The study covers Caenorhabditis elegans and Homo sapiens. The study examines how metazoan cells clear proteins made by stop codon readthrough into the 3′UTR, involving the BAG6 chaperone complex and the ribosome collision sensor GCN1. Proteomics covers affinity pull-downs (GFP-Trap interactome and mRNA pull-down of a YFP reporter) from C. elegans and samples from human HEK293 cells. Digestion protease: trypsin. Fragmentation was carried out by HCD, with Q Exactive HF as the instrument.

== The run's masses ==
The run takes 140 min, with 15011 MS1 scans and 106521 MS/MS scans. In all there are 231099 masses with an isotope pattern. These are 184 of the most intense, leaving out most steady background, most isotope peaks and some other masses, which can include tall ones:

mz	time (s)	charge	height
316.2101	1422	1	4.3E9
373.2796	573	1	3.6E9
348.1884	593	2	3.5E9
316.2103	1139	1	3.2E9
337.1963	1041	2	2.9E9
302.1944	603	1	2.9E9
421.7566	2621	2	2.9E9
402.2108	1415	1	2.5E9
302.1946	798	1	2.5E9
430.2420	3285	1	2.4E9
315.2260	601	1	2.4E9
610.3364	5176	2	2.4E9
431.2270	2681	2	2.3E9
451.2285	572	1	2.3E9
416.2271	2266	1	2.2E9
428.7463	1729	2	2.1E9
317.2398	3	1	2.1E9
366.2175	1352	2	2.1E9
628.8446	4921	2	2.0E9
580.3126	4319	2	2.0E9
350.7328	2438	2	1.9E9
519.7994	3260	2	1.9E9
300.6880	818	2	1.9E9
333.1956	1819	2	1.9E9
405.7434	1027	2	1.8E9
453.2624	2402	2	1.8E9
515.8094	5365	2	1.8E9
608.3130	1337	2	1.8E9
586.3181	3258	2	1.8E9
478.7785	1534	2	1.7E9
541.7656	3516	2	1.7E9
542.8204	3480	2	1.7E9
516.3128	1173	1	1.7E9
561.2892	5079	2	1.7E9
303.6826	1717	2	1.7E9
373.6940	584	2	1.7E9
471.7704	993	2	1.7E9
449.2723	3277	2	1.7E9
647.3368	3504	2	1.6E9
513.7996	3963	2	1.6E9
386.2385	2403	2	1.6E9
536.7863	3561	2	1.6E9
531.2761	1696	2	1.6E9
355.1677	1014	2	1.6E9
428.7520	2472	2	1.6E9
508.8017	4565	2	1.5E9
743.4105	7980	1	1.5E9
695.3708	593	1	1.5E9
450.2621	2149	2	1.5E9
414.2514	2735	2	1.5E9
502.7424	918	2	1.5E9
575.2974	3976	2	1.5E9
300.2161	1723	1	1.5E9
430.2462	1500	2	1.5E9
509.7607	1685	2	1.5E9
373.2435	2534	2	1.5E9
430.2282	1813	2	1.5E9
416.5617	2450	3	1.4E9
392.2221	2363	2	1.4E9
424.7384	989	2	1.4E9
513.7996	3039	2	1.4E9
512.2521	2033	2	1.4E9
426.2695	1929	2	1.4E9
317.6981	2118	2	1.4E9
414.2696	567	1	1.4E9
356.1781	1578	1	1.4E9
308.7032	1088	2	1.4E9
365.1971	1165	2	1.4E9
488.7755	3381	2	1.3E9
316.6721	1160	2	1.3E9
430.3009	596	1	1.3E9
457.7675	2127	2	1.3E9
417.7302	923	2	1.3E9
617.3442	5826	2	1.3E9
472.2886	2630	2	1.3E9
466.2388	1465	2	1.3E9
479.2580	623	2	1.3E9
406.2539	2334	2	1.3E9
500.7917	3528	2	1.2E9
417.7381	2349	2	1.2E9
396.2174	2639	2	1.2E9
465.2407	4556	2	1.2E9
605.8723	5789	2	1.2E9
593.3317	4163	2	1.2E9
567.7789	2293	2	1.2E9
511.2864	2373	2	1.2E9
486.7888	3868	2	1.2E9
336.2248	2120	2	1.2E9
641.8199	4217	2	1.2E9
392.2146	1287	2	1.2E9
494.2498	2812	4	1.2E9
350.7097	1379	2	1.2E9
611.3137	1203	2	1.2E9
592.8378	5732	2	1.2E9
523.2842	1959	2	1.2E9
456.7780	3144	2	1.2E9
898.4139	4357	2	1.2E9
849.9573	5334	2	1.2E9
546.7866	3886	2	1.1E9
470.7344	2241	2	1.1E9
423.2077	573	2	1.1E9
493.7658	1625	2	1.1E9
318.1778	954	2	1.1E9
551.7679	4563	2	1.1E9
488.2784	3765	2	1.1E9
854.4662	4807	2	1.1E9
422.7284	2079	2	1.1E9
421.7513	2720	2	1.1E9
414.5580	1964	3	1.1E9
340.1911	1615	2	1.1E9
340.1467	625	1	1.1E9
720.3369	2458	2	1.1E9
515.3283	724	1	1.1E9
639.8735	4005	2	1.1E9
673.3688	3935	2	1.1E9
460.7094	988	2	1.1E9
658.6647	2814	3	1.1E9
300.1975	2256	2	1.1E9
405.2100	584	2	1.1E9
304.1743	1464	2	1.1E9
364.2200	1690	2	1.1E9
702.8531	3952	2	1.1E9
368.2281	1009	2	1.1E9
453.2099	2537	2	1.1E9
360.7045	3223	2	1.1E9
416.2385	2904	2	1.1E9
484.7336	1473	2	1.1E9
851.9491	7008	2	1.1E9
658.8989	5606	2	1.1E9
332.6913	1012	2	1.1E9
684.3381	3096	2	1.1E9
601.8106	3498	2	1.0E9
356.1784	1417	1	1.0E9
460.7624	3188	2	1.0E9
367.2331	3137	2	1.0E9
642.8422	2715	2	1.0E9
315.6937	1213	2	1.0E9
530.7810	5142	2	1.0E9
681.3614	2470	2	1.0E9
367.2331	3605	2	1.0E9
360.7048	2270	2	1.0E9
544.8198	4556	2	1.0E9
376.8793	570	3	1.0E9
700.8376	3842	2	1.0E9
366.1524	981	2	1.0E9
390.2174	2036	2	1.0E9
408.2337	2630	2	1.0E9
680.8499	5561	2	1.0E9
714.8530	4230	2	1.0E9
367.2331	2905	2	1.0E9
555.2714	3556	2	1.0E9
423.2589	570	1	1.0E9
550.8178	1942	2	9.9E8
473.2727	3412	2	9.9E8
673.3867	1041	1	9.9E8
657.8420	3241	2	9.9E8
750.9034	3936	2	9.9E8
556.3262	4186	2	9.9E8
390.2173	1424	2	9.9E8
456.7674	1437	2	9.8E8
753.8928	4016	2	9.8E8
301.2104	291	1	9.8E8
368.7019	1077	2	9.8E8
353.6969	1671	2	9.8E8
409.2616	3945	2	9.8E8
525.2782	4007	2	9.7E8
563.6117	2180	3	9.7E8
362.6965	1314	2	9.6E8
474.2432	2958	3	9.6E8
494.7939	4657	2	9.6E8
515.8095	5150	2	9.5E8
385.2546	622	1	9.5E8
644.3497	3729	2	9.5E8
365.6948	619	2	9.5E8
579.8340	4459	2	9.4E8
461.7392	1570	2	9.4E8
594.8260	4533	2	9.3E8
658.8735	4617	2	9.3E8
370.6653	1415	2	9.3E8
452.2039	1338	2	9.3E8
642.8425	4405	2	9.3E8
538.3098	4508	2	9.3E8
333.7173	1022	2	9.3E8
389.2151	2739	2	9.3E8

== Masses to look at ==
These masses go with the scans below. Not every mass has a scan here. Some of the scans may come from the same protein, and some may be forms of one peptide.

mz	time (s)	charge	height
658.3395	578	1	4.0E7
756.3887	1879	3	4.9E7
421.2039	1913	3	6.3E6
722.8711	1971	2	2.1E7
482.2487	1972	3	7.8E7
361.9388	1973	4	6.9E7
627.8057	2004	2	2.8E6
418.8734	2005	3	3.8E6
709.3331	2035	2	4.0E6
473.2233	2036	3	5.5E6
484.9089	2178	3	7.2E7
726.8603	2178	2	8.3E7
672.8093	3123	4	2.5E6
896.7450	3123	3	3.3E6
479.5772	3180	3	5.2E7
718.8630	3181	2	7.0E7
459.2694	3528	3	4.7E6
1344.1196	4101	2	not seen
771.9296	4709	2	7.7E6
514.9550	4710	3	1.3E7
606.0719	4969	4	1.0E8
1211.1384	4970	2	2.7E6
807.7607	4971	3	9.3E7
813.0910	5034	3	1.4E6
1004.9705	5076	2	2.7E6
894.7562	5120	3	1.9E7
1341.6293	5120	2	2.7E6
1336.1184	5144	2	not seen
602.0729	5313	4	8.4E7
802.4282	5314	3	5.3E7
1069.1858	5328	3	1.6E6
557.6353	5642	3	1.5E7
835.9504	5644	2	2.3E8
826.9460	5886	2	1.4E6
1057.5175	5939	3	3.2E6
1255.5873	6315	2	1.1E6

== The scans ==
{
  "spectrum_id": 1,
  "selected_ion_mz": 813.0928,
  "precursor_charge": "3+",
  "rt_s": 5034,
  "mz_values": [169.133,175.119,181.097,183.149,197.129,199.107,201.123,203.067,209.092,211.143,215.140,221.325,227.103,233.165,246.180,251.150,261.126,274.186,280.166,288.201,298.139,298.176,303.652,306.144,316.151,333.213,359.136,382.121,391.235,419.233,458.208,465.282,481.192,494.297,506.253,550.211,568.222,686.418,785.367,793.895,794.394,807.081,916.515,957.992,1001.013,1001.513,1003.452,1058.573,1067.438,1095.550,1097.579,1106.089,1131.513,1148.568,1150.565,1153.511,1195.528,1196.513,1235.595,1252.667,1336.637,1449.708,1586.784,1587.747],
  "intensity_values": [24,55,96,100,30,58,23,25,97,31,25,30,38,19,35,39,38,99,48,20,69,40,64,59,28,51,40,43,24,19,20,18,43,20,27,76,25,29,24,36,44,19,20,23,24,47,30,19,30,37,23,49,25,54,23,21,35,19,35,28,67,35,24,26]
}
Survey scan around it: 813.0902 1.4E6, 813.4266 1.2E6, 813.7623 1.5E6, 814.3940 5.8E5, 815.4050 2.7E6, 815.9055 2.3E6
Identified fragments:
  568.222 y4
  1148.568 y9
  1235.595 y10 +S
  1336.637 y11 +T
  1449.708 y12 +L
  1586.784 y13 +H
  793.895 y13(2+)
  1001.013 y17(2+)
  1106.089 y19(2+) +PL
  227.103 b2 +EP
  550.211 y4-H2O
  1097.579 y19-NH3(2+)
  209.092 b2-H2O
  306.144 b3-H2O
  419.233 b4-H2O
  199.107 a2
  807.081 precursor-H2O(3+)
  280.166 internal PLS-H2O
  298.176 internal PLS
  465.282 internal LTIH
  794.394 y13(2+) isotope
  1001.513 y17(2+) isotope
Peptide call: EPPLSLTIHLTSPVVREEM[Dioxidation]EK 40%; or something else 60%

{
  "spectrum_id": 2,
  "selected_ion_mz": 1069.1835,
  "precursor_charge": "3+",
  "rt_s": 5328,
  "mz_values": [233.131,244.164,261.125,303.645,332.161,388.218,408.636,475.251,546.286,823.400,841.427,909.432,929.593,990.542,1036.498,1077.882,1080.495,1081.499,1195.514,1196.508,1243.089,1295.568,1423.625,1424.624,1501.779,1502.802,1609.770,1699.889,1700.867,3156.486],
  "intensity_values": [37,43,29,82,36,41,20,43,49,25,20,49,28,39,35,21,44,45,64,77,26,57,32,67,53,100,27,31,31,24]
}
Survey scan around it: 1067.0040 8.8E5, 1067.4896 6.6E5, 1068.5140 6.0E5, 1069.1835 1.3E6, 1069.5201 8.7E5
Identified fragments:
  388.218 y4
  475.251 y5 +S
  546.286 y6 +A
  909.432 y9 +SFE
  1081.499 y11 +GN[Deamidated]
  1196.508 y12 +D
  1295.568 y13 +V
  1424.624 y14 +E
  990.542 b10
Peptide call: LVSQTGPVHAPIFTM[Oxidation]SVEVDGN[Deamidated]SFEASGPSK 80%; or something else 20%

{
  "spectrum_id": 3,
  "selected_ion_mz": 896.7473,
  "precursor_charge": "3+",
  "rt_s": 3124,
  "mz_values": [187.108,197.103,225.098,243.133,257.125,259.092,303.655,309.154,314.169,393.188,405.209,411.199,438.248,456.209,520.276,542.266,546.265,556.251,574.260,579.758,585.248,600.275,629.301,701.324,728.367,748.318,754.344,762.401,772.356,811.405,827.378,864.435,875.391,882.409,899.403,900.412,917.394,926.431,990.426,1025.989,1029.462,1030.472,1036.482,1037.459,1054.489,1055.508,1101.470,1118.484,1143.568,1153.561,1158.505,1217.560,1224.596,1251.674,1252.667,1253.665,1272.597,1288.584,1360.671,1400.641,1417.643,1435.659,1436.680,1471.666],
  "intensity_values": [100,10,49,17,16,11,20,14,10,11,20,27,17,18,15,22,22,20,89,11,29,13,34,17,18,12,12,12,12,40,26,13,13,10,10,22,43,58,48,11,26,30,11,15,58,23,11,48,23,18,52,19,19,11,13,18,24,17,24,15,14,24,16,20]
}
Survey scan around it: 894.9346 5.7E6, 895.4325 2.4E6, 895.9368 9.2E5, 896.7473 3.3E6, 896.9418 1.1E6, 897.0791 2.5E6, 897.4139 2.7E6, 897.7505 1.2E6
Identified fragments:
  405.209 y3 +TER
  542.266 y4 +H
  629.301 y5 +S
  728.367 y6 +V
  875.391 y7 +M[Oxidation]
  990.426 y8 +N[Deamidated]
  1118.484 y9 +Q
  1217.560 y10 +V
  1288.584 y11 +A
  1417.643 y12 +E
  225.098 b2 +HS
  411.199 b4 +SV
  574.260 b5 +Y
  772.356 b7 +PT
  900.412 b8 +Q
  1029.462 b9 +E
  1158.505 b10 +E
  579.758 b10(2+)
  1400.641 b12 +LE
  1471.666 b13 +A
  1030.472 b18(2+)
  811.405 y7-CH4SO
  926.431 y8-CH4SO
  1054.489 y9-CH4SO
  1101.470 y9-NH3
  1153.561 y10-CH4SO
  600.275 y10-H2O(2+)
  1224.596 y11-CH4SO
  393.188 b4-H2O
  556.251 b5-H2O
  754.344 b7-H2O
  882.409 b8-H2O
  197.103 a2
  546.265 a5
  187.108 internal SV
  243.133 internal EL
  259.092 internal EE
  314.169 internal LEA
  456.209 internal PTQE
  585.248 internal PTQEE
Peptide call: HSSVYPTQEELEAVQN[Deamidated]M[Oxidation]VSHTER 98%

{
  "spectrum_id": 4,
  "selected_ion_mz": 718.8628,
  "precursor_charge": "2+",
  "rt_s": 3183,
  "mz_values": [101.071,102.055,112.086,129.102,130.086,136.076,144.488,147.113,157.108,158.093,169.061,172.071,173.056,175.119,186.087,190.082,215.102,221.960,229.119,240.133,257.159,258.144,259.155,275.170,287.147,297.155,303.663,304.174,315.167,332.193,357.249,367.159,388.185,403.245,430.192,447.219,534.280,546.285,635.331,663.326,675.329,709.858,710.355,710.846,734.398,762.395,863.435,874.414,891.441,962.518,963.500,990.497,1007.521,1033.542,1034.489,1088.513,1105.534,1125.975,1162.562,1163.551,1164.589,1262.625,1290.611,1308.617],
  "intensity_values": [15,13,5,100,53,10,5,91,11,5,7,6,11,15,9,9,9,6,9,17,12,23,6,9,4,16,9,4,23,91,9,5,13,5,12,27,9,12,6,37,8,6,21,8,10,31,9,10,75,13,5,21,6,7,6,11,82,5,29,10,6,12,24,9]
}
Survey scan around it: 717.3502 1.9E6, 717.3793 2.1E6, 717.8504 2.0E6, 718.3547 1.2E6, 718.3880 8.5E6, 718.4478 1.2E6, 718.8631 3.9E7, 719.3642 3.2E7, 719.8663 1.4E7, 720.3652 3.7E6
Identified fragments:
  147.113 y1 +K
  275.170 y2 +Q
  332.193 y3 +G
  447.219 y4 +D
  546.285 y5 +V
  675.329 y6 +E
  1034.489 y9 +MEV
  304.174 b2 +RF
  403.245 b3 +V
  534.280 b4 +M
  663.326 b5 +E
  762.395 b6 +V
  891.441 b7 +E
  990.497 b8 +V
  1105.534 b9 +D
  1162.562 b10 +G
  1290.611 b11 +Q
  129.102 y1-H2O
  130.086 y1-NH3
  257.159 y2-H2O
  258.144 y2-NH3
  315.167 y3-NH3
  430.192 y4-NH3
  287.147 b2-NH3
  874.414 b7-NH3
  1088.513 b9-NH3
  635.331 a5
  734.398 a6
  1262.625 a11
  709.858 precursor-H2O(2+)
  710.355 precursor-NH3(2+)
  158.093 internal GQ-CO
  173.056 internal DG
  186.087 internal GQ
  215.102 internal VD
  229.119 internal EV
  101.071 Q immonium
  102.055 E immonium
  112.086 R-NH3 immonium
Peptide call: RFVMEVEVDGQK 99%

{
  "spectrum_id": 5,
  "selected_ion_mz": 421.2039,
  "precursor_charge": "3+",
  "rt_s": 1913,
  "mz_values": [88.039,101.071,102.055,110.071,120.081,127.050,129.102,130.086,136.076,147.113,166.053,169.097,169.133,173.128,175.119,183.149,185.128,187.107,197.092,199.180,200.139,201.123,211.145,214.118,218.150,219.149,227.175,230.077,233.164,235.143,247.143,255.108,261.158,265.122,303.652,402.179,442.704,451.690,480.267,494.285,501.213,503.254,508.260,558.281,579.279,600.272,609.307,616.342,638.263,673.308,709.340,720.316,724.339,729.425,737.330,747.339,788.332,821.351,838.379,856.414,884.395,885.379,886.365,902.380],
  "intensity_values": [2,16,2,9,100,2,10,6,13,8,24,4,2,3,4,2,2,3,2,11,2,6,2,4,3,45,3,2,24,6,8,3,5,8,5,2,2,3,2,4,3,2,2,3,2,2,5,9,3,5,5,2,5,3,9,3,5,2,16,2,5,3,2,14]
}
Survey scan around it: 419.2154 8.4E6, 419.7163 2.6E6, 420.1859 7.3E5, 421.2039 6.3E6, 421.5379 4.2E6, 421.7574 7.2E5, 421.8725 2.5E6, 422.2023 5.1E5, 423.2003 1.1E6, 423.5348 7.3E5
Identified fragments:
  166.053 y1 +M[Oxidation]
  265.122 y2 +V
  402.179 y3 +H
  558.281 y4 +R
  673.308 y5 +D
  788.332 y6 +D
  902.380 y7 +N
  451.690 y7(2+)
  261.158 b2 +IF
  102.055 y1-CH4SO
  201.123 y2-CH4SO
  494.285 y4-CH4SO
  609.307 y5-CH4SO
  724.339 y6-CH4SO
  838.379 y7-CH4SO
  233.164 a2
  214.118 internal VN
  219.149 internal FV-CO
  230.077 internal ND
  247.143 internal FV
  508.260 internal DRHV
  88.039 D immonium
  110.071 H immonium
  120.081 F immonium
Peptide call: IFVNDDRHVM[Oxidation] 99%

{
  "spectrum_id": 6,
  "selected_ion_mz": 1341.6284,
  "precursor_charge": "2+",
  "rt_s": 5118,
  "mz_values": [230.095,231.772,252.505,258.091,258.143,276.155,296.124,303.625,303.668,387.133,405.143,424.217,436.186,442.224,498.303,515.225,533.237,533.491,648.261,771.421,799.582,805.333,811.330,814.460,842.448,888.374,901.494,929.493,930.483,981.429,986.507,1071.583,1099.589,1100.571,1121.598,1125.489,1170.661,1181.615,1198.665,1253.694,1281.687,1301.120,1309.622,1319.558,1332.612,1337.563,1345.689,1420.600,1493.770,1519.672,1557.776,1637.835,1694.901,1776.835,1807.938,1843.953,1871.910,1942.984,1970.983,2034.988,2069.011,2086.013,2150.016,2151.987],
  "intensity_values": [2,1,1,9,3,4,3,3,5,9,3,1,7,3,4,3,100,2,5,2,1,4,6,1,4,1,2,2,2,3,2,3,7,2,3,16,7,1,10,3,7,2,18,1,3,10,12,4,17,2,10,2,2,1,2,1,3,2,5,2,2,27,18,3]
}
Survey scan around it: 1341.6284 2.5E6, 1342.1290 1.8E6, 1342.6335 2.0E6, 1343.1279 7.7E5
Identified fragments:
  276.155 y2 +EK
  436.186 y3 +C[Carbamidomethyl]
  533.237 y4 +P
  648.261 y5 +D
  811.330 y6 +Y
  981.429 y8 +GI
  1125.489 y10 +GS
  1337.563 y12 +PD
  498.303 b4
  771.421 b6 +C[Carbamidomethyl]L
  842.448 b7 +A
  929.493 b8 +S
  986.507 b9 +G
  1099.589 b10 +I
  1198.665 b11 +V
  1345.689 b12 +M[Oxidation]
  1557.776 b14 +PD
  1871.910 b18
  2034.988 b19 +Y
  2150.016 b20 +D
  258.143 y2-H2O
  515.225 y4-H2O
  1319.558 y12-H2O
  1420.600 y13-CH4SO
  1519.672 y14-CH4SO
  1181.615 b11-NH3
  1281.687 b12-CH4SO
  1493.770 b14-CH4SO
  1637.835 b16-CH4SO
  1807.938 b18-CH4SO
  1970.983 b19-CH4SO
  2086.013 b20-CH4SO
  814.460 a7
  901.494 a8
  1170.661 a11
  1309.622 precursor-CH4SO(2+)
  1332.612 precursor-H2O(2+)
  230.095 internal PC[Carbamidomethyl]-CO
  258.091 internal PC[Carbamidomethyl]
  387.133 internal PC[Carbamidomethyl]E
Peptide call: RVLEC[Carbamidomethyl]LASGIVM[Oxidation]PDGSGIYDPC[Carbamidomethyl]EK 99%

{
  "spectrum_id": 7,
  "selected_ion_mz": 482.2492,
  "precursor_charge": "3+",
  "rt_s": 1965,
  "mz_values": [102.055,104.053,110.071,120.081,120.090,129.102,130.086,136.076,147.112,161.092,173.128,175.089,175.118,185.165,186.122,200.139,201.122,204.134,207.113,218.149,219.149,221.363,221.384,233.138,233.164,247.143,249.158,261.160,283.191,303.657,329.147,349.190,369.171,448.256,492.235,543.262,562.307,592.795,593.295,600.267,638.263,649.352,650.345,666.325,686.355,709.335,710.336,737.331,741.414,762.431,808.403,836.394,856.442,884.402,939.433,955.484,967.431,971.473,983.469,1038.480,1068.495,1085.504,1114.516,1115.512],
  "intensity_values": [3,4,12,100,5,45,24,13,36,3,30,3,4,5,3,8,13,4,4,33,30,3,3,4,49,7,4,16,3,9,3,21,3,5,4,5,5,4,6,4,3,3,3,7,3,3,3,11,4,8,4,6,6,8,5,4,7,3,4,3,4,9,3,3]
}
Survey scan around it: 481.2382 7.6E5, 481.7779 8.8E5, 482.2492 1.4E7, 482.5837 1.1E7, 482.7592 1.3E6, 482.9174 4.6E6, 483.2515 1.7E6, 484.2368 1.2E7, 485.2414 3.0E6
Relative to scan 5, the neutral mass is about 183.14 Da heavier. The peaks in common include scan 5's b2. Moved by the same mass: that scan's y1 to 349.190 (y3 here), y2 to 448.256 (y4 here), y4 to 741.414 (y6 here), y5 to 856.442 (y7 here), y6 to 971.473 (y8 here).
Identified fragments:
  147.112 y1 +K
  218.149 y2 +A
  349.190 y3 +M
  448.256 y4 +V
  741.414 y6 +RH
  856.442 y7 +D
  971.473 y8 +D
  1085.504 y9 +N
  543.262 y9(2+)
  592.795 y10(2+) +V
  666.325 y11(2+) +F
  261.160 b2 +IF
  129.102 y1-H2O
  130.086 y1-NH3
  200.139 y2-H2O
  201.122 y2-NH3
  1068.495 y9-NH3
  233.164 a2
  219.149 internal FV-CO
  247.143 internal FV
  329.147 internal VND
  104.053 M immonium
  110.071 H immonium
  120.081 F immonium
  593.295 y10(2+) isotope
Peptide call: IFVNDDRHVMAK 99%

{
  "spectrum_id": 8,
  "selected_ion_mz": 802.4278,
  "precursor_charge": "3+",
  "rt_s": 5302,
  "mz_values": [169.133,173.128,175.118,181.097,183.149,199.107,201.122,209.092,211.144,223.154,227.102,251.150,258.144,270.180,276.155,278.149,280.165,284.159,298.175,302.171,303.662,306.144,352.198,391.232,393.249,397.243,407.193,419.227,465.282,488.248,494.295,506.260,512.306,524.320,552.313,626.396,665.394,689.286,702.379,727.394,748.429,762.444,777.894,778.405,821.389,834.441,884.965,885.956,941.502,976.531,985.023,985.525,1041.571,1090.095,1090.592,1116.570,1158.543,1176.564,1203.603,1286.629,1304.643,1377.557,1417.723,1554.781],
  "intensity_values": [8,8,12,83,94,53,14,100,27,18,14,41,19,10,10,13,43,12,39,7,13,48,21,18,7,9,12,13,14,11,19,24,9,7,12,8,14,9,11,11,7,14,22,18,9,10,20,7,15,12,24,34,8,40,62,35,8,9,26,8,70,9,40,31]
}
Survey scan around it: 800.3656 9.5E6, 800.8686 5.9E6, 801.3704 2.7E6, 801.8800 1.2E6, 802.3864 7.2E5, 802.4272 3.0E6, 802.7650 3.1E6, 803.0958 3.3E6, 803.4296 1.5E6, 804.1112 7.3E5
Identified fragments:
  276.155 y2 +EK
  407.193 y3 +M
  821.389 y6 +REE
  1116.570 y9 +PVV
  1203.603 y10 +S
  1304.643 y11 +T
  1417.723 y12 +L
  1554.781 y13 +H
  777.894 y13(2+)
  834.441 y14(2+) +I
  884.965 y15(2+) +T
  941.502 y16(2+) +L
  985.023 y17(2+) +S
  1041.571 y18(2+) +L
  1090.095 y19(2+) +P
  227.102 b2 +EP
  258.144 y2-H2O
  1286.629 y11-H2O
  209.092 b2-H2O
  306.144 b3-H2O
  419.227 b4-H2O
  506.260 b5-H2O
  199.107 a2
  173.128 internal LS-CO
  183.149 internal PL-CO
  201.122 internal LS
  211.144 internal PL
  223.154 internal IH-CO
  251.150 internal IH
  280.165 internal PLS-H2O
  284.159 internal SPV
  298.175 internal PLS
  302.171 internal SLT
  352.198 internal TIH
  465.282 internal LTIH
  512.306 internal PLSLT
  985.525 y17(2+) isotope
  1090.592 y19(2+) isotope
Peptide call: EPPLSLTIHLTSPVVREEMEK 99%

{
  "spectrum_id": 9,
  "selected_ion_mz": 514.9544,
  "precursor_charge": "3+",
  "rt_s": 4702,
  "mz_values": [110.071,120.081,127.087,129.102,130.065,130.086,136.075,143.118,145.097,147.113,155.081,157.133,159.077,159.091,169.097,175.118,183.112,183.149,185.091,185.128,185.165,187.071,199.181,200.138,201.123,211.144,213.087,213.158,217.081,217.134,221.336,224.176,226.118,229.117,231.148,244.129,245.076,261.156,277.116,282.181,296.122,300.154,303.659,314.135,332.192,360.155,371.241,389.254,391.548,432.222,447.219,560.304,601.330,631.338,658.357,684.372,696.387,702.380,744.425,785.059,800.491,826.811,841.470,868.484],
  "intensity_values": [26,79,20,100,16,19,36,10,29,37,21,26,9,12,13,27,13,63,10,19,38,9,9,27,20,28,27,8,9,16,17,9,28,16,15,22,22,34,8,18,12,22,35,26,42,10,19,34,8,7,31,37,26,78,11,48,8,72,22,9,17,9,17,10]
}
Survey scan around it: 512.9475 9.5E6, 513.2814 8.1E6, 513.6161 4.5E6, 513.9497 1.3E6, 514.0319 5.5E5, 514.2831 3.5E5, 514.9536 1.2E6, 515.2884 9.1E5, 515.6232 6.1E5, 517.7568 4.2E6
Identified fragments:
  147.113 y1 +K
  261.156 y2 +N
  332.192 y3 +A
  447.219 y4 +D
  560.304 y5 +L
  631.338 y6 +A
  744.425 y7 +L
  841.470 y8 +P
  389.254 b3 +KLF
  601.330 b5 +PD
  702.380 b6 +T
  129.102 y1-H2O
  130.086 y1-NH3
  244.129 y2-NH3
  224.176 b2-H2O
  371.241 b3-H2O
  684.372 b6-H2O
  282.181 internal PLA
  296.122 internal PDT-H2O
  300.154 internal ALD
  314.135 internal PDT
  360.155 internal FPD
  120.081 F immonium
Peptide call: KLFPDTPLALDANK 99%

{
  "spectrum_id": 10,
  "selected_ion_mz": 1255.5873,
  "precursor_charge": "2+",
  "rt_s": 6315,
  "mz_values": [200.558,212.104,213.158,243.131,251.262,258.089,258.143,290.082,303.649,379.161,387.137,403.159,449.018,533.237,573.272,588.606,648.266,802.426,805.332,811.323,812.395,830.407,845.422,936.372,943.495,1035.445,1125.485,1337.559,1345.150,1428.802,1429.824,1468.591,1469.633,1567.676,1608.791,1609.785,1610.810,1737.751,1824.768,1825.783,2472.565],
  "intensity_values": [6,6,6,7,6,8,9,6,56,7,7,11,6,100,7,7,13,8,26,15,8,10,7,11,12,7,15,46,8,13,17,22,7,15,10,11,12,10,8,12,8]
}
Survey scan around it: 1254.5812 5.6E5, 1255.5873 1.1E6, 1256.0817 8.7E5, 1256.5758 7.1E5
Compared with scan 6, the neutral mass is about 172.08 Da lighter. Recurring here: scan 6's y4, y5, y6, y10 and y12.
Identified fragments:
  533.237 y4
  648.266 y5 +D
  811.323 y6 +Y
  1125.485 y10
  1337.559 y12 +PD
  1468.591 y13 +M
  1567.676 y14 +V
  1737.751 y16 +GI
  213.158 b2 +VL
  830.407 b8
  943.495 b9 +I
  258.143 y2-H2O
  812.395 b8-H2O
  243.131 internal LE
  258.089 internal PC[Carbamidomethyl]
  290.082 internal EC[Carbamidomethyl]
Peptide call: VLEC[Carbamidomethyl]LASGIVMPDGSGIYDPC[Carbamidomethyl]EK 90%

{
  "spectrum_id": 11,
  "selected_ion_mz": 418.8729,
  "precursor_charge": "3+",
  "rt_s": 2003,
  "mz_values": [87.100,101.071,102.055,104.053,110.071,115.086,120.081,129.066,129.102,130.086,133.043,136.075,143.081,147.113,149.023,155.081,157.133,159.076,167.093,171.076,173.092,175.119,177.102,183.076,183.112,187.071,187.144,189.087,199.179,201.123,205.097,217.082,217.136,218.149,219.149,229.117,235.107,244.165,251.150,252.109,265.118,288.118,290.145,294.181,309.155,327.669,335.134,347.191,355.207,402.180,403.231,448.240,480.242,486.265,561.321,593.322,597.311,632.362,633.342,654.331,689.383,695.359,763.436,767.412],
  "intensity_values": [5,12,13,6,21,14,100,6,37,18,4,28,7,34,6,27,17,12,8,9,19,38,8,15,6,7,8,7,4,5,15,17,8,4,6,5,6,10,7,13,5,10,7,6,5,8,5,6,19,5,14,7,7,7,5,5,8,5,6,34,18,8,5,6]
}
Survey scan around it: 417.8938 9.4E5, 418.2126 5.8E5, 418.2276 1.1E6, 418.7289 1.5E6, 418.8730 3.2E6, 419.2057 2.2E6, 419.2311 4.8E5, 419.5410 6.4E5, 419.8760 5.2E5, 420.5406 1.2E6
Identified fragments:
  175.119 y1 +R
  290.145 y2 +D
  403.231 y3 +L
  597.311 y4 +H[Carbamidomethyl]
  654.331 y5 +G
  327.669 y5(2+)
  767.412 y6 +I
  183.076 b2-H2O
  102.055 a1
  173.092 a2
  288.118 internal ATD
  110.071 H immonium
Peptide call: EATDAIGH[Carbamidomethyl]LDR 90%

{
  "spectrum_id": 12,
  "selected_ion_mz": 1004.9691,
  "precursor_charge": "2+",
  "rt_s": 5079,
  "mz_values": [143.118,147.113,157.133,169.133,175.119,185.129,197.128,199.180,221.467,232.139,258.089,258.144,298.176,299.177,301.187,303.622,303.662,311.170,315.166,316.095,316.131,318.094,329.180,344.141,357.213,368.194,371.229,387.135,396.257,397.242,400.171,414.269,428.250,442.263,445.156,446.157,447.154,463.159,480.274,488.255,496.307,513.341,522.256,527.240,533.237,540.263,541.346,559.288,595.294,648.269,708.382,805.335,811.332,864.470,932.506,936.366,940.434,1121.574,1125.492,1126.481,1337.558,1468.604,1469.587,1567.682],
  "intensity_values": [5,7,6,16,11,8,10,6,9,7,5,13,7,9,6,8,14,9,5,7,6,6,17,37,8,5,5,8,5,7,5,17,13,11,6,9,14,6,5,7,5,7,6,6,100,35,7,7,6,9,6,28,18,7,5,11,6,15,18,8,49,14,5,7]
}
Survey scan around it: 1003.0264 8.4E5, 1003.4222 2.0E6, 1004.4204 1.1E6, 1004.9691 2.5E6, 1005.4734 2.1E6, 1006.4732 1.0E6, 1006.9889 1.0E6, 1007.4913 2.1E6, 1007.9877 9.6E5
Relative to scan 10, the neutral mass is about 501.24 Da lighter. Shared peaks include that scan's y4, y5, y6, y10, y12, y13 and y14. Moved by the same mass: scan 10's b9 to 442.263 (b5 here).
Identified fragments:
  147.113 y1 +K
  533.237 y4 +PC[Carbamidomethyl]E
  648.269 y5 +D
  811.332 y6 +Y
  1125.492 y10
  1337.558 y12 +PD
  1468.604 y13 +M
  1567.682 y14 +V
  185.129 b2 +LA
  329.180 b4 +SG
  442.263 b5 +I
  258.144 y2-H2O
  311.170 b4-H2O
  157.133 a2
  301.187 a4
  414.269 a5
  315.166 internal GSGI
  357.213 internal SGIV
  387.135 internal PC[Carbamidomethyl]E
Peptide call: LASGIVMPDGSGIYDPC[Carbamidomethyl]EK 99%

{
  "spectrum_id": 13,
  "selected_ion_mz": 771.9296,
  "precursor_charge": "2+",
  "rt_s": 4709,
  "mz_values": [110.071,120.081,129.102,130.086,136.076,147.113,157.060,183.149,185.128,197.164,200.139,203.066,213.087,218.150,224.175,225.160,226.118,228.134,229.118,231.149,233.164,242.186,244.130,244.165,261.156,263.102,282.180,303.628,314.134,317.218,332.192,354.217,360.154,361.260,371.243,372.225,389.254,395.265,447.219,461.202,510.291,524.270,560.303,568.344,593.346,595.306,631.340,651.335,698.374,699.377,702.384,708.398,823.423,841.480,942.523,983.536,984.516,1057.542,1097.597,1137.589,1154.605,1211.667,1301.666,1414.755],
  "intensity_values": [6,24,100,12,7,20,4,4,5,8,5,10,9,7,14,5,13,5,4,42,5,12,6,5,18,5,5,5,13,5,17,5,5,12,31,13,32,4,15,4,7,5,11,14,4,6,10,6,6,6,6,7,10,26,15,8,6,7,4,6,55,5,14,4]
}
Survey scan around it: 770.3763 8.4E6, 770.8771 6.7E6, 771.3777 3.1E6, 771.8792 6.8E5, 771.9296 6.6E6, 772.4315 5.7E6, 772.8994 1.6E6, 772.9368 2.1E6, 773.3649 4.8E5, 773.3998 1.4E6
Same neutral mass as scan 9, in a different charge state and at about the same time. Shared peaks include that scan's b6, y1, y2, y3, y4, y5, y6 and y8.
Identified fragments:
  147.113 y1 +K
  261.156 y2 +N
  332.192 y3 +A
  447.219 y4 +D
  560.303 y5 +L
  631.340 y6 +A
  841.480 y8 +PL
  942.523 y9 +T
  1057.542 y10 +D
  1154.605 y11 +P
  1301.666 y12 +F
  651.335 y12(2+)
  1414.755 y13 +L
  242.186 b2 +KL
  389.254 b3 +F
  702.384 b6 +PDT
  1211.667 b11
  129.102 y1-H2O
  130.086 y1-NH3
  244.130 y2-NH3
  224.175 b2-H2O
  225.160 b2-NH3
  371.243 b3-H2O
  372.225 b3-NH3
  361.260 a3
  185.128 internal LA
  213.087 internal PD
  229.118 internal LD
  282.180 internal PLA
  314.134 internal PDT
  360.154 internal FPD
  395.265 internal PLAL
  461.202 internal FPDT
  510.291 internal PLALD
  524.270 internal PDTPL
  595.306 internal PDTPLA
  120.081 F immonium
Peptide call: KLFPDTPLALDANK 99%

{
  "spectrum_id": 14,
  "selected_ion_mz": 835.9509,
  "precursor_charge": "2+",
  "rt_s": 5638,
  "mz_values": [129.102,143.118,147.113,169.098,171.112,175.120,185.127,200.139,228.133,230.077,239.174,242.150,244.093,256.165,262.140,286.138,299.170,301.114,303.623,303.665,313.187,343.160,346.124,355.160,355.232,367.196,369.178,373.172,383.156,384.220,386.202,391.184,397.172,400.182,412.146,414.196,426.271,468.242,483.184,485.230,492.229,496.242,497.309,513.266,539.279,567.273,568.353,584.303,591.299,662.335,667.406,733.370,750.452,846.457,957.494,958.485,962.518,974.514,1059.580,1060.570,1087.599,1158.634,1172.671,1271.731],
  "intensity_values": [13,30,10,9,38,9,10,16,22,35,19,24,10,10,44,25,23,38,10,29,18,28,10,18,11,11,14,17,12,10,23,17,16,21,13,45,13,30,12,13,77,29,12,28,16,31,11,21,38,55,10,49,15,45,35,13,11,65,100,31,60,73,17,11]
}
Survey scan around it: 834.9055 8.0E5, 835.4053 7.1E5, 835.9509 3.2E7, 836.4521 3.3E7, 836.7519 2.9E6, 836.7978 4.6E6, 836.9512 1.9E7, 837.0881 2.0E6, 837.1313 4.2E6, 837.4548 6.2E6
Identified fragments:
  147.113 y1 +K
  262.140 y2 +D
  391.184 y3 +E
  492.229 y4 +T
  591.299 y5 +V
  662.335 y6 +A
  733.370 y7 +A
  846.457 y8 +L
  974.514 y9 +Q
  1087.599 y10 +I
  1158.634 y11 +A
  1271.731 y12 +L
  171.112 b2 +VA
  286.138 b3 +D
  400.182 b4 +N
  513.266 b5 +L
  584.303 b6 +A
  129.102 y1-H2O
  373.172 y3-H2O
  957.494 y9-NH3
  383.156 b4-NH3
  496.242 b5-NH3
  567.273 b6-NH3
  143.118 a2
  185.127 internal LA
  200.139 internal NL-CO
  228.133 internal NL
  230.077 internal DN
  242.150 internal IQ
  256.165 internal LAA
  299.170 internal NLA
  301.114 internal ADN
  313.187 internal AIQ
  343.160 internal DNL
  346.124 internal TED
  355.232 internal IQL
  414.196 internal ADNL
  426.271 internal LAIQ
Peptide call: VADNLAIQLAAVTEDK 99%

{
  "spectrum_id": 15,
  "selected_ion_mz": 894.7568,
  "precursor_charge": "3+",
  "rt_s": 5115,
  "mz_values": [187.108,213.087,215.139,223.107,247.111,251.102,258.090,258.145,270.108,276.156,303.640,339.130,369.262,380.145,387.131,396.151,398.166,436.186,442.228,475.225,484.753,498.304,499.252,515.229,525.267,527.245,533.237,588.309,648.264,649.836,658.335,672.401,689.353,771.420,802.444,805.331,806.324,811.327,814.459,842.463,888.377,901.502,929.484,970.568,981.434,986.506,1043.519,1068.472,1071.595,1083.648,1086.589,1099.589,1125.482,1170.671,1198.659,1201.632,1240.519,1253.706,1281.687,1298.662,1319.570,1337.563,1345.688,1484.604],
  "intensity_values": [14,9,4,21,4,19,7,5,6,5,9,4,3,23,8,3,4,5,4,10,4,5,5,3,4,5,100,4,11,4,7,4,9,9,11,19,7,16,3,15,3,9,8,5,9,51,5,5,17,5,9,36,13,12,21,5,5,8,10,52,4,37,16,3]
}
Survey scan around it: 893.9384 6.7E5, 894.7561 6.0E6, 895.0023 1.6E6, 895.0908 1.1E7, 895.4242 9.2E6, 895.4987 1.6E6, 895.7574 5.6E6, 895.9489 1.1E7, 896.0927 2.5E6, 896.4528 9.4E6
Same neutral mass as scan 6, at another charge and at about the same time. The peaks in common include that scan's y2, y3, y4, y5, y6, y8, y10 and y12.
Identified fragments:
  276.156 y2 +EK
  436.186 y3 +C[Carbamidomethyl]
  533.237 y4 +P
  648.264 y5 +D
  811.327 y6 +Y
  981.434 y8 +GI
  1068.472 y9 +S
  1125.482 y10 +G
  1240.519 y11 +D
  1337.563 y12 +P
  1484.604 y13 +M[Oxidation]
  369.262 b3 +RVL
  498.304 b4 +E
  658.335 b5 +C[Carbamidomethyl]
  771.420 b6 +L
  842.463 b7 +A
  929.484 b8 +S
  986.506 b9 +G
  1099.589 b10 +I
  1198.659 b11 +V
  1345.688 b12 +M[Oxidation]
  258.145 y2-H2O
  515.229 y4-H2O
  1319.570 y12-H2O
  484.753 b9-H2O(2+)
  814.459 a7
  1071.595 a10
  1170.671 a11
  213.087 internal PD
  247.111 internal VM[Oxidation]
  258.090 internal PC[Carbamidomethyl]
  270.108 internal PDG
  387.131 internal PC[Carbamidomethyl]E
  527.245 internal PDGSGI
Peptide call: RVLEC[Carbamidomethyl]LASGIVM[Oxidation]PDGSGIYDPC[Carbamidomethyl]EK 99%

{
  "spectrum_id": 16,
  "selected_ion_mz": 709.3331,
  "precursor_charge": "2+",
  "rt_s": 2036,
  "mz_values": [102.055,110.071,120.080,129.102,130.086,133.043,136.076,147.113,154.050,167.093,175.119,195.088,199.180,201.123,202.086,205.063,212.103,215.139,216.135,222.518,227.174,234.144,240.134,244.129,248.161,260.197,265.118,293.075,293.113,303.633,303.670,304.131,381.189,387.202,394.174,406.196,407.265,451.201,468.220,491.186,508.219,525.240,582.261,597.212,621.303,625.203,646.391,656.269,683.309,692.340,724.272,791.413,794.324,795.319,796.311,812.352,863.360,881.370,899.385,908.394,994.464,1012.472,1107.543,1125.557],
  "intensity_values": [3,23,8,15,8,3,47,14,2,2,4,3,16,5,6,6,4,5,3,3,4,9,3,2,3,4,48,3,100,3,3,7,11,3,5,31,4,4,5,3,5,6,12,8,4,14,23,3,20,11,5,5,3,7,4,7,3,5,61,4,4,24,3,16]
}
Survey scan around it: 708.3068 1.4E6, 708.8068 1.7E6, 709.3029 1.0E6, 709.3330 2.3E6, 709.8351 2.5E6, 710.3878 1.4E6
Identified fragments:
  147.113 y1 +K
  244.129 y2 +D[Dehydrated]
  381.189 y3 +H
  468.220 y4 +S
  525.240 y5 +G
  582.261 y6 +G
  683.309 y7 +T
  812.352 y8 +E
  899.385 y9 +S
  1012.472 y10 +I
  1125.557 y11 +L
  293.113 b2 +YE
  406.196 b3 +L
  129.102 y1-H2O
  130.086 y1-NH3
  508.219 y5-NH3
  795.319 y8-NH3
  881.370 y9-H2O
  994.464 y10-H2O
  1107.543 y11-H2O
  265.118 a2
  199.180 internal LI-CO
  201.123 internal IS
  227.174 internal LI
  102.055 E immonium
  110.071 H immonium
  136.076 Y immonium
Peptide call: YELISETGGSHD[Dehydrated]K 90%

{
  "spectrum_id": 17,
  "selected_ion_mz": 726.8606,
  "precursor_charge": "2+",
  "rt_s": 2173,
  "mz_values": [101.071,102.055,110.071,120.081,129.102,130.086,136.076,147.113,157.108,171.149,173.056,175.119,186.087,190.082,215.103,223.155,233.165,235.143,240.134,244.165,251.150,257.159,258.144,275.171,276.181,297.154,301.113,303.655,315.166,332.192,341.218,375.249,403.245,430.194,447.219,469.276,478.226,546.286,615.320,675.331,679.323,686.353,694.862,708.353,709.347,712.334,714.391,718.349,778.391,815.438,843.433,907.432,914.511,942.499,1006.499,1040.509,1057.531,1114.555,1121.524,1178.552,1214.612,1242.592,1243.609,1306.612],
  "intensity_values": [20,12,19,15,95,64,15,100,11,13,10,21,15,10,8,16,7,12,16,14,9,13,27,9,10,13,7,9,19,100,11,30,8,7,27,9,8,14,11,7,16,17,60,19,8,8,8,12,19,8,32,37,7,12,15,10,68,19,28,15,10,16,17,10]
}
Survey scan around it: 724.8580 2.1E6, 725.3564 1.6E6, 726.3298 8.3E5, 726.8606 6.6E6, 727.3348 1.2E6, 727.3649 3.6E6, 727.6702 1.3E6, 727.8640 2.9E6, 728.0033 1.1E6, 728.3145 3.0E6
Compared with scan 4, this peptide measures about 16.00 Da heavier. Recurring here: scan 4's b3, y1, y2, y3, y4, y5 and y6. Shifted by that mass: scan 4's b5 to 679.323, b6 to 778.391, b7 to 907.432, b8 to 1006.499, b9 to 1121.524.
Identified fragments:
  147.113 y1 +K
  275.171 y2 +Q
  332.192 y3 +G
  447.219 y4 +D
  546.286 y5 +V
  675.331 y6 +E
  403.245 b3 +RFV
  679.323 b5 +M[Oxidation]E
  778.391 b6 +V
  907.432 b7 +E
  1006.499 b8 +V
  1121.524 b9 +D
  1178.552 b10 +G
  1306.612 b11 +Q
  129.102 y1-H2O
  130.086 y1-NH3
  257.159 y2-H2O
  258.144 y2-NH3
  315.166 y3-NH3
  430.194 y4-NH3
  615.320 b5-CH4SO
  714.391 b6-CH4SO
  843.433 b7-CH4SO
  942.499 b8-CH4SO
  1057.531 b9-CH4SO
  1114.555 b10-CH4SO
  276.181 a2
  375.249 a3
  694.862 precursor-CH4SO(2+)
  718.349 precursor-NH3(2+)
  173.056 internal DG
  186.087 internal GQ
  215.103 internal VD
  301.113 internal DGQ
  101.071 Q immonium
  102.055 E immonium
  120.081 F immonium
Peptide call: RFVM[Oxidation]EVEVDGQK 99%

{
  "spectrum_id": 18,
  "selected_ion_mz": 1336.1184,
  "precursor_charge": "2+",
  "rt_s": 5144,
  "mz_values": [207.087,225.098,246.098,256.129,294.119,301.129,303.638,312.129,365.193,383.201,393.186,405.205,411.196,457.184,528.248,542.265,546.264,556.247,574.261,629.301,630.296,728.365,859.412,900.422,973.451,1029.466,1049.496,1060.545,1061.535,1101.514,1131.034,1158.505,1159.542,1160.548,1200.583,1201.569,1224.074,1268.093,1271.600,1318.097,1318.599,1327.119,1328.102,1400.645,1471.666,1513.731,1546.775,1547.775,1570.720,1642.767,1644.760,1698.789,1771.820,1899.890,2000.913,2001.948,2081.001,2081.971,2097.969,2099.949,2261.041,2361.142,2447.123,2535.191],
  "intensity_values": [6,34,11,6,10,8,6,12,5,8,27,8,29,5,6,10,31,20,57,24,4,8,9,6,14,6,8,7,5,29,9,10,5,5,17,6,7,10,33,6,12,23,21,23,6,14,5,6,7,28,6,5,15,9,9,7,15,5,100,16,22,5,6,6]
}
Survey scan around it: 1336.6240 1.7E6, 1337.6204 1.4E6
Against scan 3, this peptide measures about 17.00 Da lighter. The peaks in common include scan 3's b9, b10, b12, b13, y3, y4, y5 and y6. Moved by the same mass: scan 3's y10 to 1200.583.
Identified fragments:
  405.205 y3 +TER
  542.265 y4 +H
  629.301 y5 +S
  728.365 y6 +V
  859.412 y7 +M
  973.451 y8 +N
  1101.514 y9 +Q
  1200.583 y10 +V
  1513.731 y13 +LEA
  1642.767 y14 +E
  1771.820 y15 +E
  1899.890 y16 +Q
  2000.913 y17 +T
  2097.969 y18 +P
  1049.496 y18(2+)
  2261.041 y19 +Y
  1131.034 y19(2+)
  2447.123 y21 +SV
  1224.074 y21(2+)
  225.098 b2 +HS
  312.129 b3 +S
  411.196 b4 +V
  574.261 b5 +Y
  900.422 b8 +PTQ
  1029.466 b9 +E
  1158.505 b10 +E
  1271.600 b11 +L
  1400.645 b12 +E
  1471.666 b13 +A
  1570.720 b14 +V
  1698.789 b15 +Q
  2081.001 y18-NH3
  207.087 b2-H2O
  294.119 b3-H2O
  393.186 b4-H2O
  556.247 b5-H2O
  383.201 a4
  546.264 a5
  1327.119 precursor-H2O(2+)
Peptide call: HSSVYPTQEELEAVQNMVSHTER 99%

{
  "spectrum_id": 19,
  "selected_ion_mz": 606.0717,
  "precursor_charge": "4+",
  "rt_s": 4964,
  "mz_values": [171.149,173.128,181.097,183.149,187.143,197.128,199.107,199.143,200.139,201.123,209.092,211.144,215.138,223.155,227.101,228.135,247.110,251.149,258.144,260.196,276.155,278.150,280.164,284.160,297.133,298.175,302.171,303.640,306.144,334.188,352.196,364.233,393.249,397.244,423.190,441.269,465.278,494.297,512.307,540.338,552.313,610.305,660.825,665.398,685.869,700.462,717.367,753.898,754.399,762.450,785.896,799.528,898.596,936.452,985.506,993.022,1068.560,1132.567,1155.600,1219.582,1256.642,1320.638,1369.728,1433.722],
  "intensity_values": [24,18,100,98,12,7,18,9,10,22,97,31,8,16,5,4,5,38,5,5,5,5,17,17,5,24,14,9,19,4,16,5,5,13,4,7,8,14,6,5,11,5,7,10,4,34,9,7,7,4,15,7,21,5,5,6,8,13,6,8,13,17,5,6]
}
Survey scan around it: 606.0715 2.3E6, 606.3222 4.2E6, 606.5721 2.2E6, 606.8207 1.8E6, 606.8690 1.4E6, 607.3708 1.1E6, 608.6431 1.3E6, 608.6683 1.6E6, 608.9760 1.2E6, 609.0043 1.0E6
Relative to scan 8, this peptide measures about 16.00 Da heavier. Shared peaks include scan 8's b2 and y2. Moved by the same mass: scan 8's y3 to 423.190, y9 to 1132.567, y10 to 1219.582, y11 to 1320.638, y12 to 1433.722.
Identified fragments:
  276.155 y2 +EK
  423.190 y3 +M[Oxidation]
  936.452 y7
  1132.567 y9 +PV
  1219.582 y10 +S
  610.305 y10(2+)
  1320.638 y11 +T
  660.825 y11(2+)
  1433.722 y12 +L
  717.367 y12(2+)
  785.896 y13(2+) +H
  993.022 y17(2+)
  227.101 b2 +EP
  258.144 y2-H2O
  1068.560 y9-CH4SO
  1155.600 y10-CH4SO
  1256.642 y11-CH4SO
  1369.728 y12-CH4SO
  753.898 y13-CH4SO(2+)
  209.092 b2-H2O
  306.144 b3-H2O
  199.107 a2
  280.164 internal PLS-H2O
  284.160 internal SPV
  298.175 internal PLS
  302.171 internal SLT
  334.188 internal TIH-H2O
  352.196 internal TIH
  364.233 internal IHL
  465.278 internal LTIH
  512.307 internal PLSLT
  754.399 y13-CH4SO(2+) isotope
Peptide call: EPPLSLTIHLTSPVVREEM[Oxidation]EK 99%

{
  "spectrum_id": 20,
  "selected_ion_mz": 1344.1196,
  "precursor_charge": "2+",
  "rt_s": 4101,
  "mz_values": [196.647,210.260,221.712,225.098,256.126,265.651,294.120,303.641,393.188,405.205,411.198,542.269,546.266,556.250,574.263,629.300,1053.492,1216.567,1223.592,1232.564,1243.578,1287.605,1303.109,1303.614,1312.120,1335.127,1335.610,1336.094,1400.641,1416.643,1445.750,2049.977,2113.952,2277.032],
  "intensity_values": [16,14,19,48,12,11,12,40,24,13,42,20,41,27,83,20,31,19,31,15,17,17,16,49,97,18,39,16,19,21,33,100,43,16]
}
Relative to scan 3, the neutral mass is about 1.00 Da lighter. Shared peaks include that scan's b2, b4, b5, b12, y3, y4 and y5. Moved by the same mass: that scan's y10 to 1216.567, y11 to 1287.605, y12 to 1416.643.
Identified fragments:
  405.205 y3 +TER
  542.269 y4 +H
  629.300 y5 +S
  1216.567 y10
  1287.605 y11 +A
  1416.643 y12 +E
  2113.952 y18
  2277.032 y19 +Y
  225.098 b2 +HS
  411.198 b4 +SV
  574.263 b5 +Y
  1400.641 b12
  2049.977 y18-CH4SO
  294.120 b3-H2O
  393.188 b4-H2O
  556.250 b5-H2O
  546.266 a5
  1312.120 precursor-CH4SO(2+)
  1335.127 precursor-H2O(2+)
  1335.610 precursor-NH3(2+)
Peptide call: HSSVYPTQEELEAVQNM[Oxidation]VSHTER 90%

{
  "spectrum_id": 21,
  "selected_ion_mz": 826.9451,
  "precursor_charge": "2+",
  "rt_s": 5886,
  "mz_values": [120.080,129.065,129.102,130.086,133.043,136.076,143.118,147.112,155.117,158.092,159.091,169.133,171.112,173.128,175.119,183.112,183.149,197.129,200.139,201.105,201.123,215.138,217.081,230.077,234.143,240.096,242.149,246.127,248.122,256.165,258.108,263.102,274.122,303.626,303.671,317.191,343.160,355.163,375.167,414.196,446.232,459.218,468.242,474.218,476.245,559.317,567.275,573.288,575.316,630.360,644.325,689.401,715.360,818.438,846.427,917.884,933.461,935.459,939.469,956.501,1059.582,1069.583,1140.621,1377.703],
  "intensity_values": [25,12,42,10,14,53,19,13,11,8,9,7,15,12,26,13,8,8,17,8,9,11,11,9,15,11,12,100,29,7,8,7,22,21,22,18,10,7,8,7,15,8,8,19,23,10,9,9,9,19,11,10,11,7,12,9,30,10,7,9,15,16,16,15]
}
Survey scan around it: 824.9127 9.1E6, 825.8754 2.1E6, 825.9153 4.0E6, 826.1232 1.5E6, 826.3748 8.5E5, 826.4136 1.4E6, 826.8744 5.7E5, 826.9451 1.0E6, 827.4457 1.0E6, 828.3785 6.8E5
Relative to scan 14, this peptide measures about 18.01 Da lighter. Shared peaks include that scan's b2 and y1. Moved by the same mass: that scan's y4 to 474.218, y5 to 573.288, y6 to 644.325, y7 to 715.360, y9 to 956.501.
Identified fragments:
  147.112 y1 +K
  474.218 y4 +TED[Dehydrated]
  573.288 y5 +V
  644.325 y6 +A
  715.360 y7 +A
  956.501 y9 +QL
  1069.583 y10 +I
  1140.621 y11 +A
  171.112 b2 +VA
  129.102 y1-H2O
  130.086 y1-NH3
  355.163 y3-H2O
  939.469 y9-NH3
  567.275 b6-NH3
  143.118 a2
  818.438 precursor-NH3(2+)
Peptide call: VADNLAIQLAAVTED[Dehydrated]K 70%; or VADNLAIQLAAVTE[Dehydrated]DK 10%; or VADNLAIQLAAVT[Dehydrated]EDK 5%
Too few site-determining ions to place the modification firmly.

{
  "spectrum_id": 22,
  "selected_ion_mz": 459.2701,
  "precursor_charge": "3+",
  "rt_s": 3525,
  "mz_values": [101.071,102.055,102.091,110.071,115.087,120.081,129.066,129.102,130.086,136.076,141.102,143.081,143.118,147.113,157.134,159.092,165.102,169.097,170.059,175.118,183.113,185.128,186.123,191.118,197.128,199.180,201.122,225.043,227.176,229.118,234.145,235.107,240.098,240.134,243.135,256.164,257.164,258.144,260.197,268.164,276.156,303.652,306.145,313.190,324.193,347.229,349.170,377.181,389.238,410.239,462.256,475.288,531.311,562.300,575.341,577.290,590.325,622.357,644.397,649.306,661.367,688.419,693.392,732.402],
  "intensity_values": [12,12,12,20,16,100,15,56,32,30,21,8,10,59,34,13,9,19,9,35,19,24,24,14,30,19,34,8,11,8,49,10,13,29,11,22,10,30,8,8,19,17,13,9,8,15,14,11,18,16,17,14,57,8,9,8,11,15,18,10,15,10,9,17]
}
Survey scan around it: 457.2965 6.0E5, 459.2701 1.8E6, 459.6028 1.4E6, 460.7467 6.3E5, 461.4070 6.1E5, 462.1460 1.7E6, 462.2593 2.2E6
Identified fragments:
  147.113 y1 +K
  276.156 y2 +E
  389.238 y3 +L
  531.311 y5 +AA
  644.397 y6 +L
  590.325 b5
  661.367 b6 +A
  732.402 b7 +A
  129.102 y1-H2O
  130.086 y1-NH3
  258.144 y2-H2O
  410.239 b4-NH3
  143.118 a2
  256.164 internal AAL
  306.145 internal AYA
  377.181 internal AYAA
  102.055 E immonium
  136.076 Y immonium
Peptide call: VAK[Carbamidomethyl]AYAALAALEK 60%; or [Carbamidomethyl]-VAKAYAALAALEK 15%; or something else 25%
Too few site-determining ions to place the modification firmly.

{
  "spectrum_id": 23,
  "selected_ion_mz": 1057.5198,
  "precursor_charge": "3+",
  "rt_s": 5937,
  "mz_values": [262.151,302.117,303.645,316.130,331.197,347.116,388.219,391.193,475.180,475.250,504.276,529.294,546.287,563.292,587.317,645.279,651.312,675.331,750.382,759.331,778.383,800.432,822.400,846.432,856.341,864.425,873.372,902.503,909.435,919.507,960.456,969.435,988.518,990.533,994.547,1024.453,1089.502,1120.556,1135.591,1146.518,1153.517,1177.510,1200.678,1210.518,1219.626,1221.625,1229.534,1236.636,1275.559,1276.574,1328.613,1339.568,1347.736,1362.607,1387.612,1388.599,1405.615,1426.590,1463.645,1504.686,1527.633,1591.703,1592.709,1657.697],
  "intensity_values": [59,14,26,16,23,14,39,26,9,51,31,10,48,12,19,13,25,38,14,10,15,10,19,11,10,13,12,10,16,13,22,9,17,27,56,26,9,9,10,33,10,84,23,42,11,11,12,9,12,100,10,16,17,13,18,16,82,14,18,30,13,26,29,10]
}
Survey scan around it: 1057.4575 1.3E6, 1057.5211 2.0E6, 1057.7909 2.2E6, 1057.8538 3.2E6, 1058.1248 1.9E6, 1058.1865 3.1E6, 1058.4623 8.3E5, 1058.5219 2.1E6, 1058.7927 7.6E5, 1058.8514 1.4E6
Identified fragments:
  331.197 y3 +PSK
  388.219 y4 +G
  475.250 y5 +S
  546.287 y6 +A
  675.331 y7 +E
  822.400 y8 +F
  909.435 y9 +S
  1177.510 y12 +D[Dehydrated]GN
  1276.574 y13 +V
  1405.615 y14 +E
  1504.686 y15 +V
  1591.703 y16 +S
  529.294 b5
  919.507 b9
  990.533 b10 +A
  1200.678 b12 +PI
  1347.736 b13 +F
  1387.612 y14-H2O
  1388.599 y14-NH3
  988.518 b19-H2O(2+)
  1592.709 y16 isotope
Peptide call: LVSQTGPVHAPIFTMSVEVD[Dehydrated]GNSFEASGPSK 85%; or something else 15%

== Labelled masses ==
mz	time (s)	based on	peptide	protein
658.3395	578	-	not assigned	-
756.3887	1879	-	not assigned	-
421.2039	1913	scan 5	IFVNDDRHVM[Oxidation]	ILF3
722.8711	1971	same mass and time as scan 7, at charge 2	IFVNDDRHVMAK	ILF3
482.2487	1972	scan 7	IFVNDDRHVMAK	ILF3
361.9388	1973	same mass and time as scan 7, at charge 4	IFVNDDRHVMAK	ILF3
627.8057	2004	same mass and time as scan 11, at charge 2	EATDAIGH[Carbamidomethyl]LDR	ILF3
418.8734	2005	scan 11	EATDAIGH[Carbamidomethyl]LDR	ILF3
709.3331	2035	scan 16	YELISETGGSHD[Dehydrated]K	ILF3 (or a close relative)
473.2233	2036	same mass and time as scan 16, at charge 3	YELISETGGSHD[Dehydrated]K	ILF3 (or a close relative)
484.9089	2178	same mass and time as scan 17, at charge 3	RFVM[Oxidation]EVEVDGQK	ILF3 (or a close relative)
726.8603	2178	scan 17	RFVM[Oxidation]EVEVDGQK	ILF3 (or a close relative)
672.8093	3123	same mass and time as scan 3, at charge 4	HSSVYPTQEELEAVQN[Deamidated]M[Oxidation]VSHTER	ILF3
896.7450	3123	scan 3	HSSVYPTQEELEAVQN[Deamidated]M[Oxidation]VSHTER	ILF3
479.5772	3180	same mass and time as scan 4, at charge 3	RFVMEVEVDGQK	ILF3 (or a close relative)
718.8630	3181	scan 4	RFVMEVEVDGQK	ILF3 (or a close relative)
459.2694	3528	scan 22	VAK[Carbamidomethyl]AYAALAALEK (uncertain)	ILF3, if the peptide is right
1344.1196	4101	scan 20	HSSVYPTQEELEAVQNM[Oxidation]VSHTER	ILF3
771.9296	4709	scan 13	KLFPDTPLALDANK	ILF3
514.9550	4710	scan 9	KLFPDTPLALDANK	ILF3
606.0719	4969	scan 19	EPPLSLTIHLTSPVVREEM[Oxidation]EK	ILF3
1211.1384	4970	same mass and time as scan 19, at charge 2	EPPLSLTIHLTSPVVREEM[Oxidation]EK	ILF3
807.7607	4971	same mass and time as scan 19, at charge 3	EPPLSLTIHLTSPVVREEM[Oxidation]EK	ILF3
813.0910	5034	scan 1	EPPLSLTIHLTSPVVREEM[Dioxidation]EK (only a guess)	ILF3, if the peptide is right
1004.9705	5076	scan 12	LASGIVMPDGSGIYDPC[Carbamidomethyl]EK	ILF3
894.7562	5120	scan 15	RVLEC[Carbamidomethyl]LASGIVM[Oxidation]PDGSGIYDPC[Carbamidomethyl]EK	ILF3
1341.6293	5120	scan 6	RVLEC[Carbamidomethyl]LASGIVM[Oxidation]PDGSGIYDPC[Carbamidomethyl]EK	ILF3
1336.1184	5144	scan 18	HSSVYPTQEELEAVQNMVSHTER	ILF3
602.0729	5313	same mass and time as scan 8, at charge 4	EPPLSLTIHLTSPVVREEMEK	ILF3
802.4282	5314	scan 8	EPPLSLTIHLTSPVVREEMEK	ILF3
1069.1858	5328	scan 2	LVSQTGPVHAPIFTM[Oxidation]SVEVDGN[Deamidated]SFEASGPSK (uncertain)	ILF3, if the peptide is right
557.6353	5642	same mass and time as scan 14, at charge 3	VADNLAIQLAAVTEDK	ILF3
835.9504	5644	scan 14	VADNLAIQLAAVTEDK	ILF3
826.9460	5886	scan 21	VADNLAIQLAAVTED[Dehydrated]K (site uncertain)	ILF3
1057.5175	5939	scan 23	LVSQTGPVHAPIFTMSVEVD[Dehydrated]GNSFEASGPSK	ILF3
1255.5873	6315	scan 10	VLEC[Carbamidomethyl]LASGIVMPDGSGIYDPC[Carbamidomethyl]EK	ILF3

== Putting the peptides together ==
- Scans 3, 4, 5, 6, 7, 8, 9, 10, 11, 12, 13, 14, 15, 16, 17, 18, 19, 20, 21 and 23: 13 peptides of Interleukin enhancer-binding factor 3 (ILF3, Q12906, Homo sapiens). These scans cover residues 6-40, 128-143, 162-182, 274-308, 420-450, 541-565 and 587-600 of its 894 residues. 2 of the peptides could also come from a close relative. Scans 1, 2 and 22 may belong here too.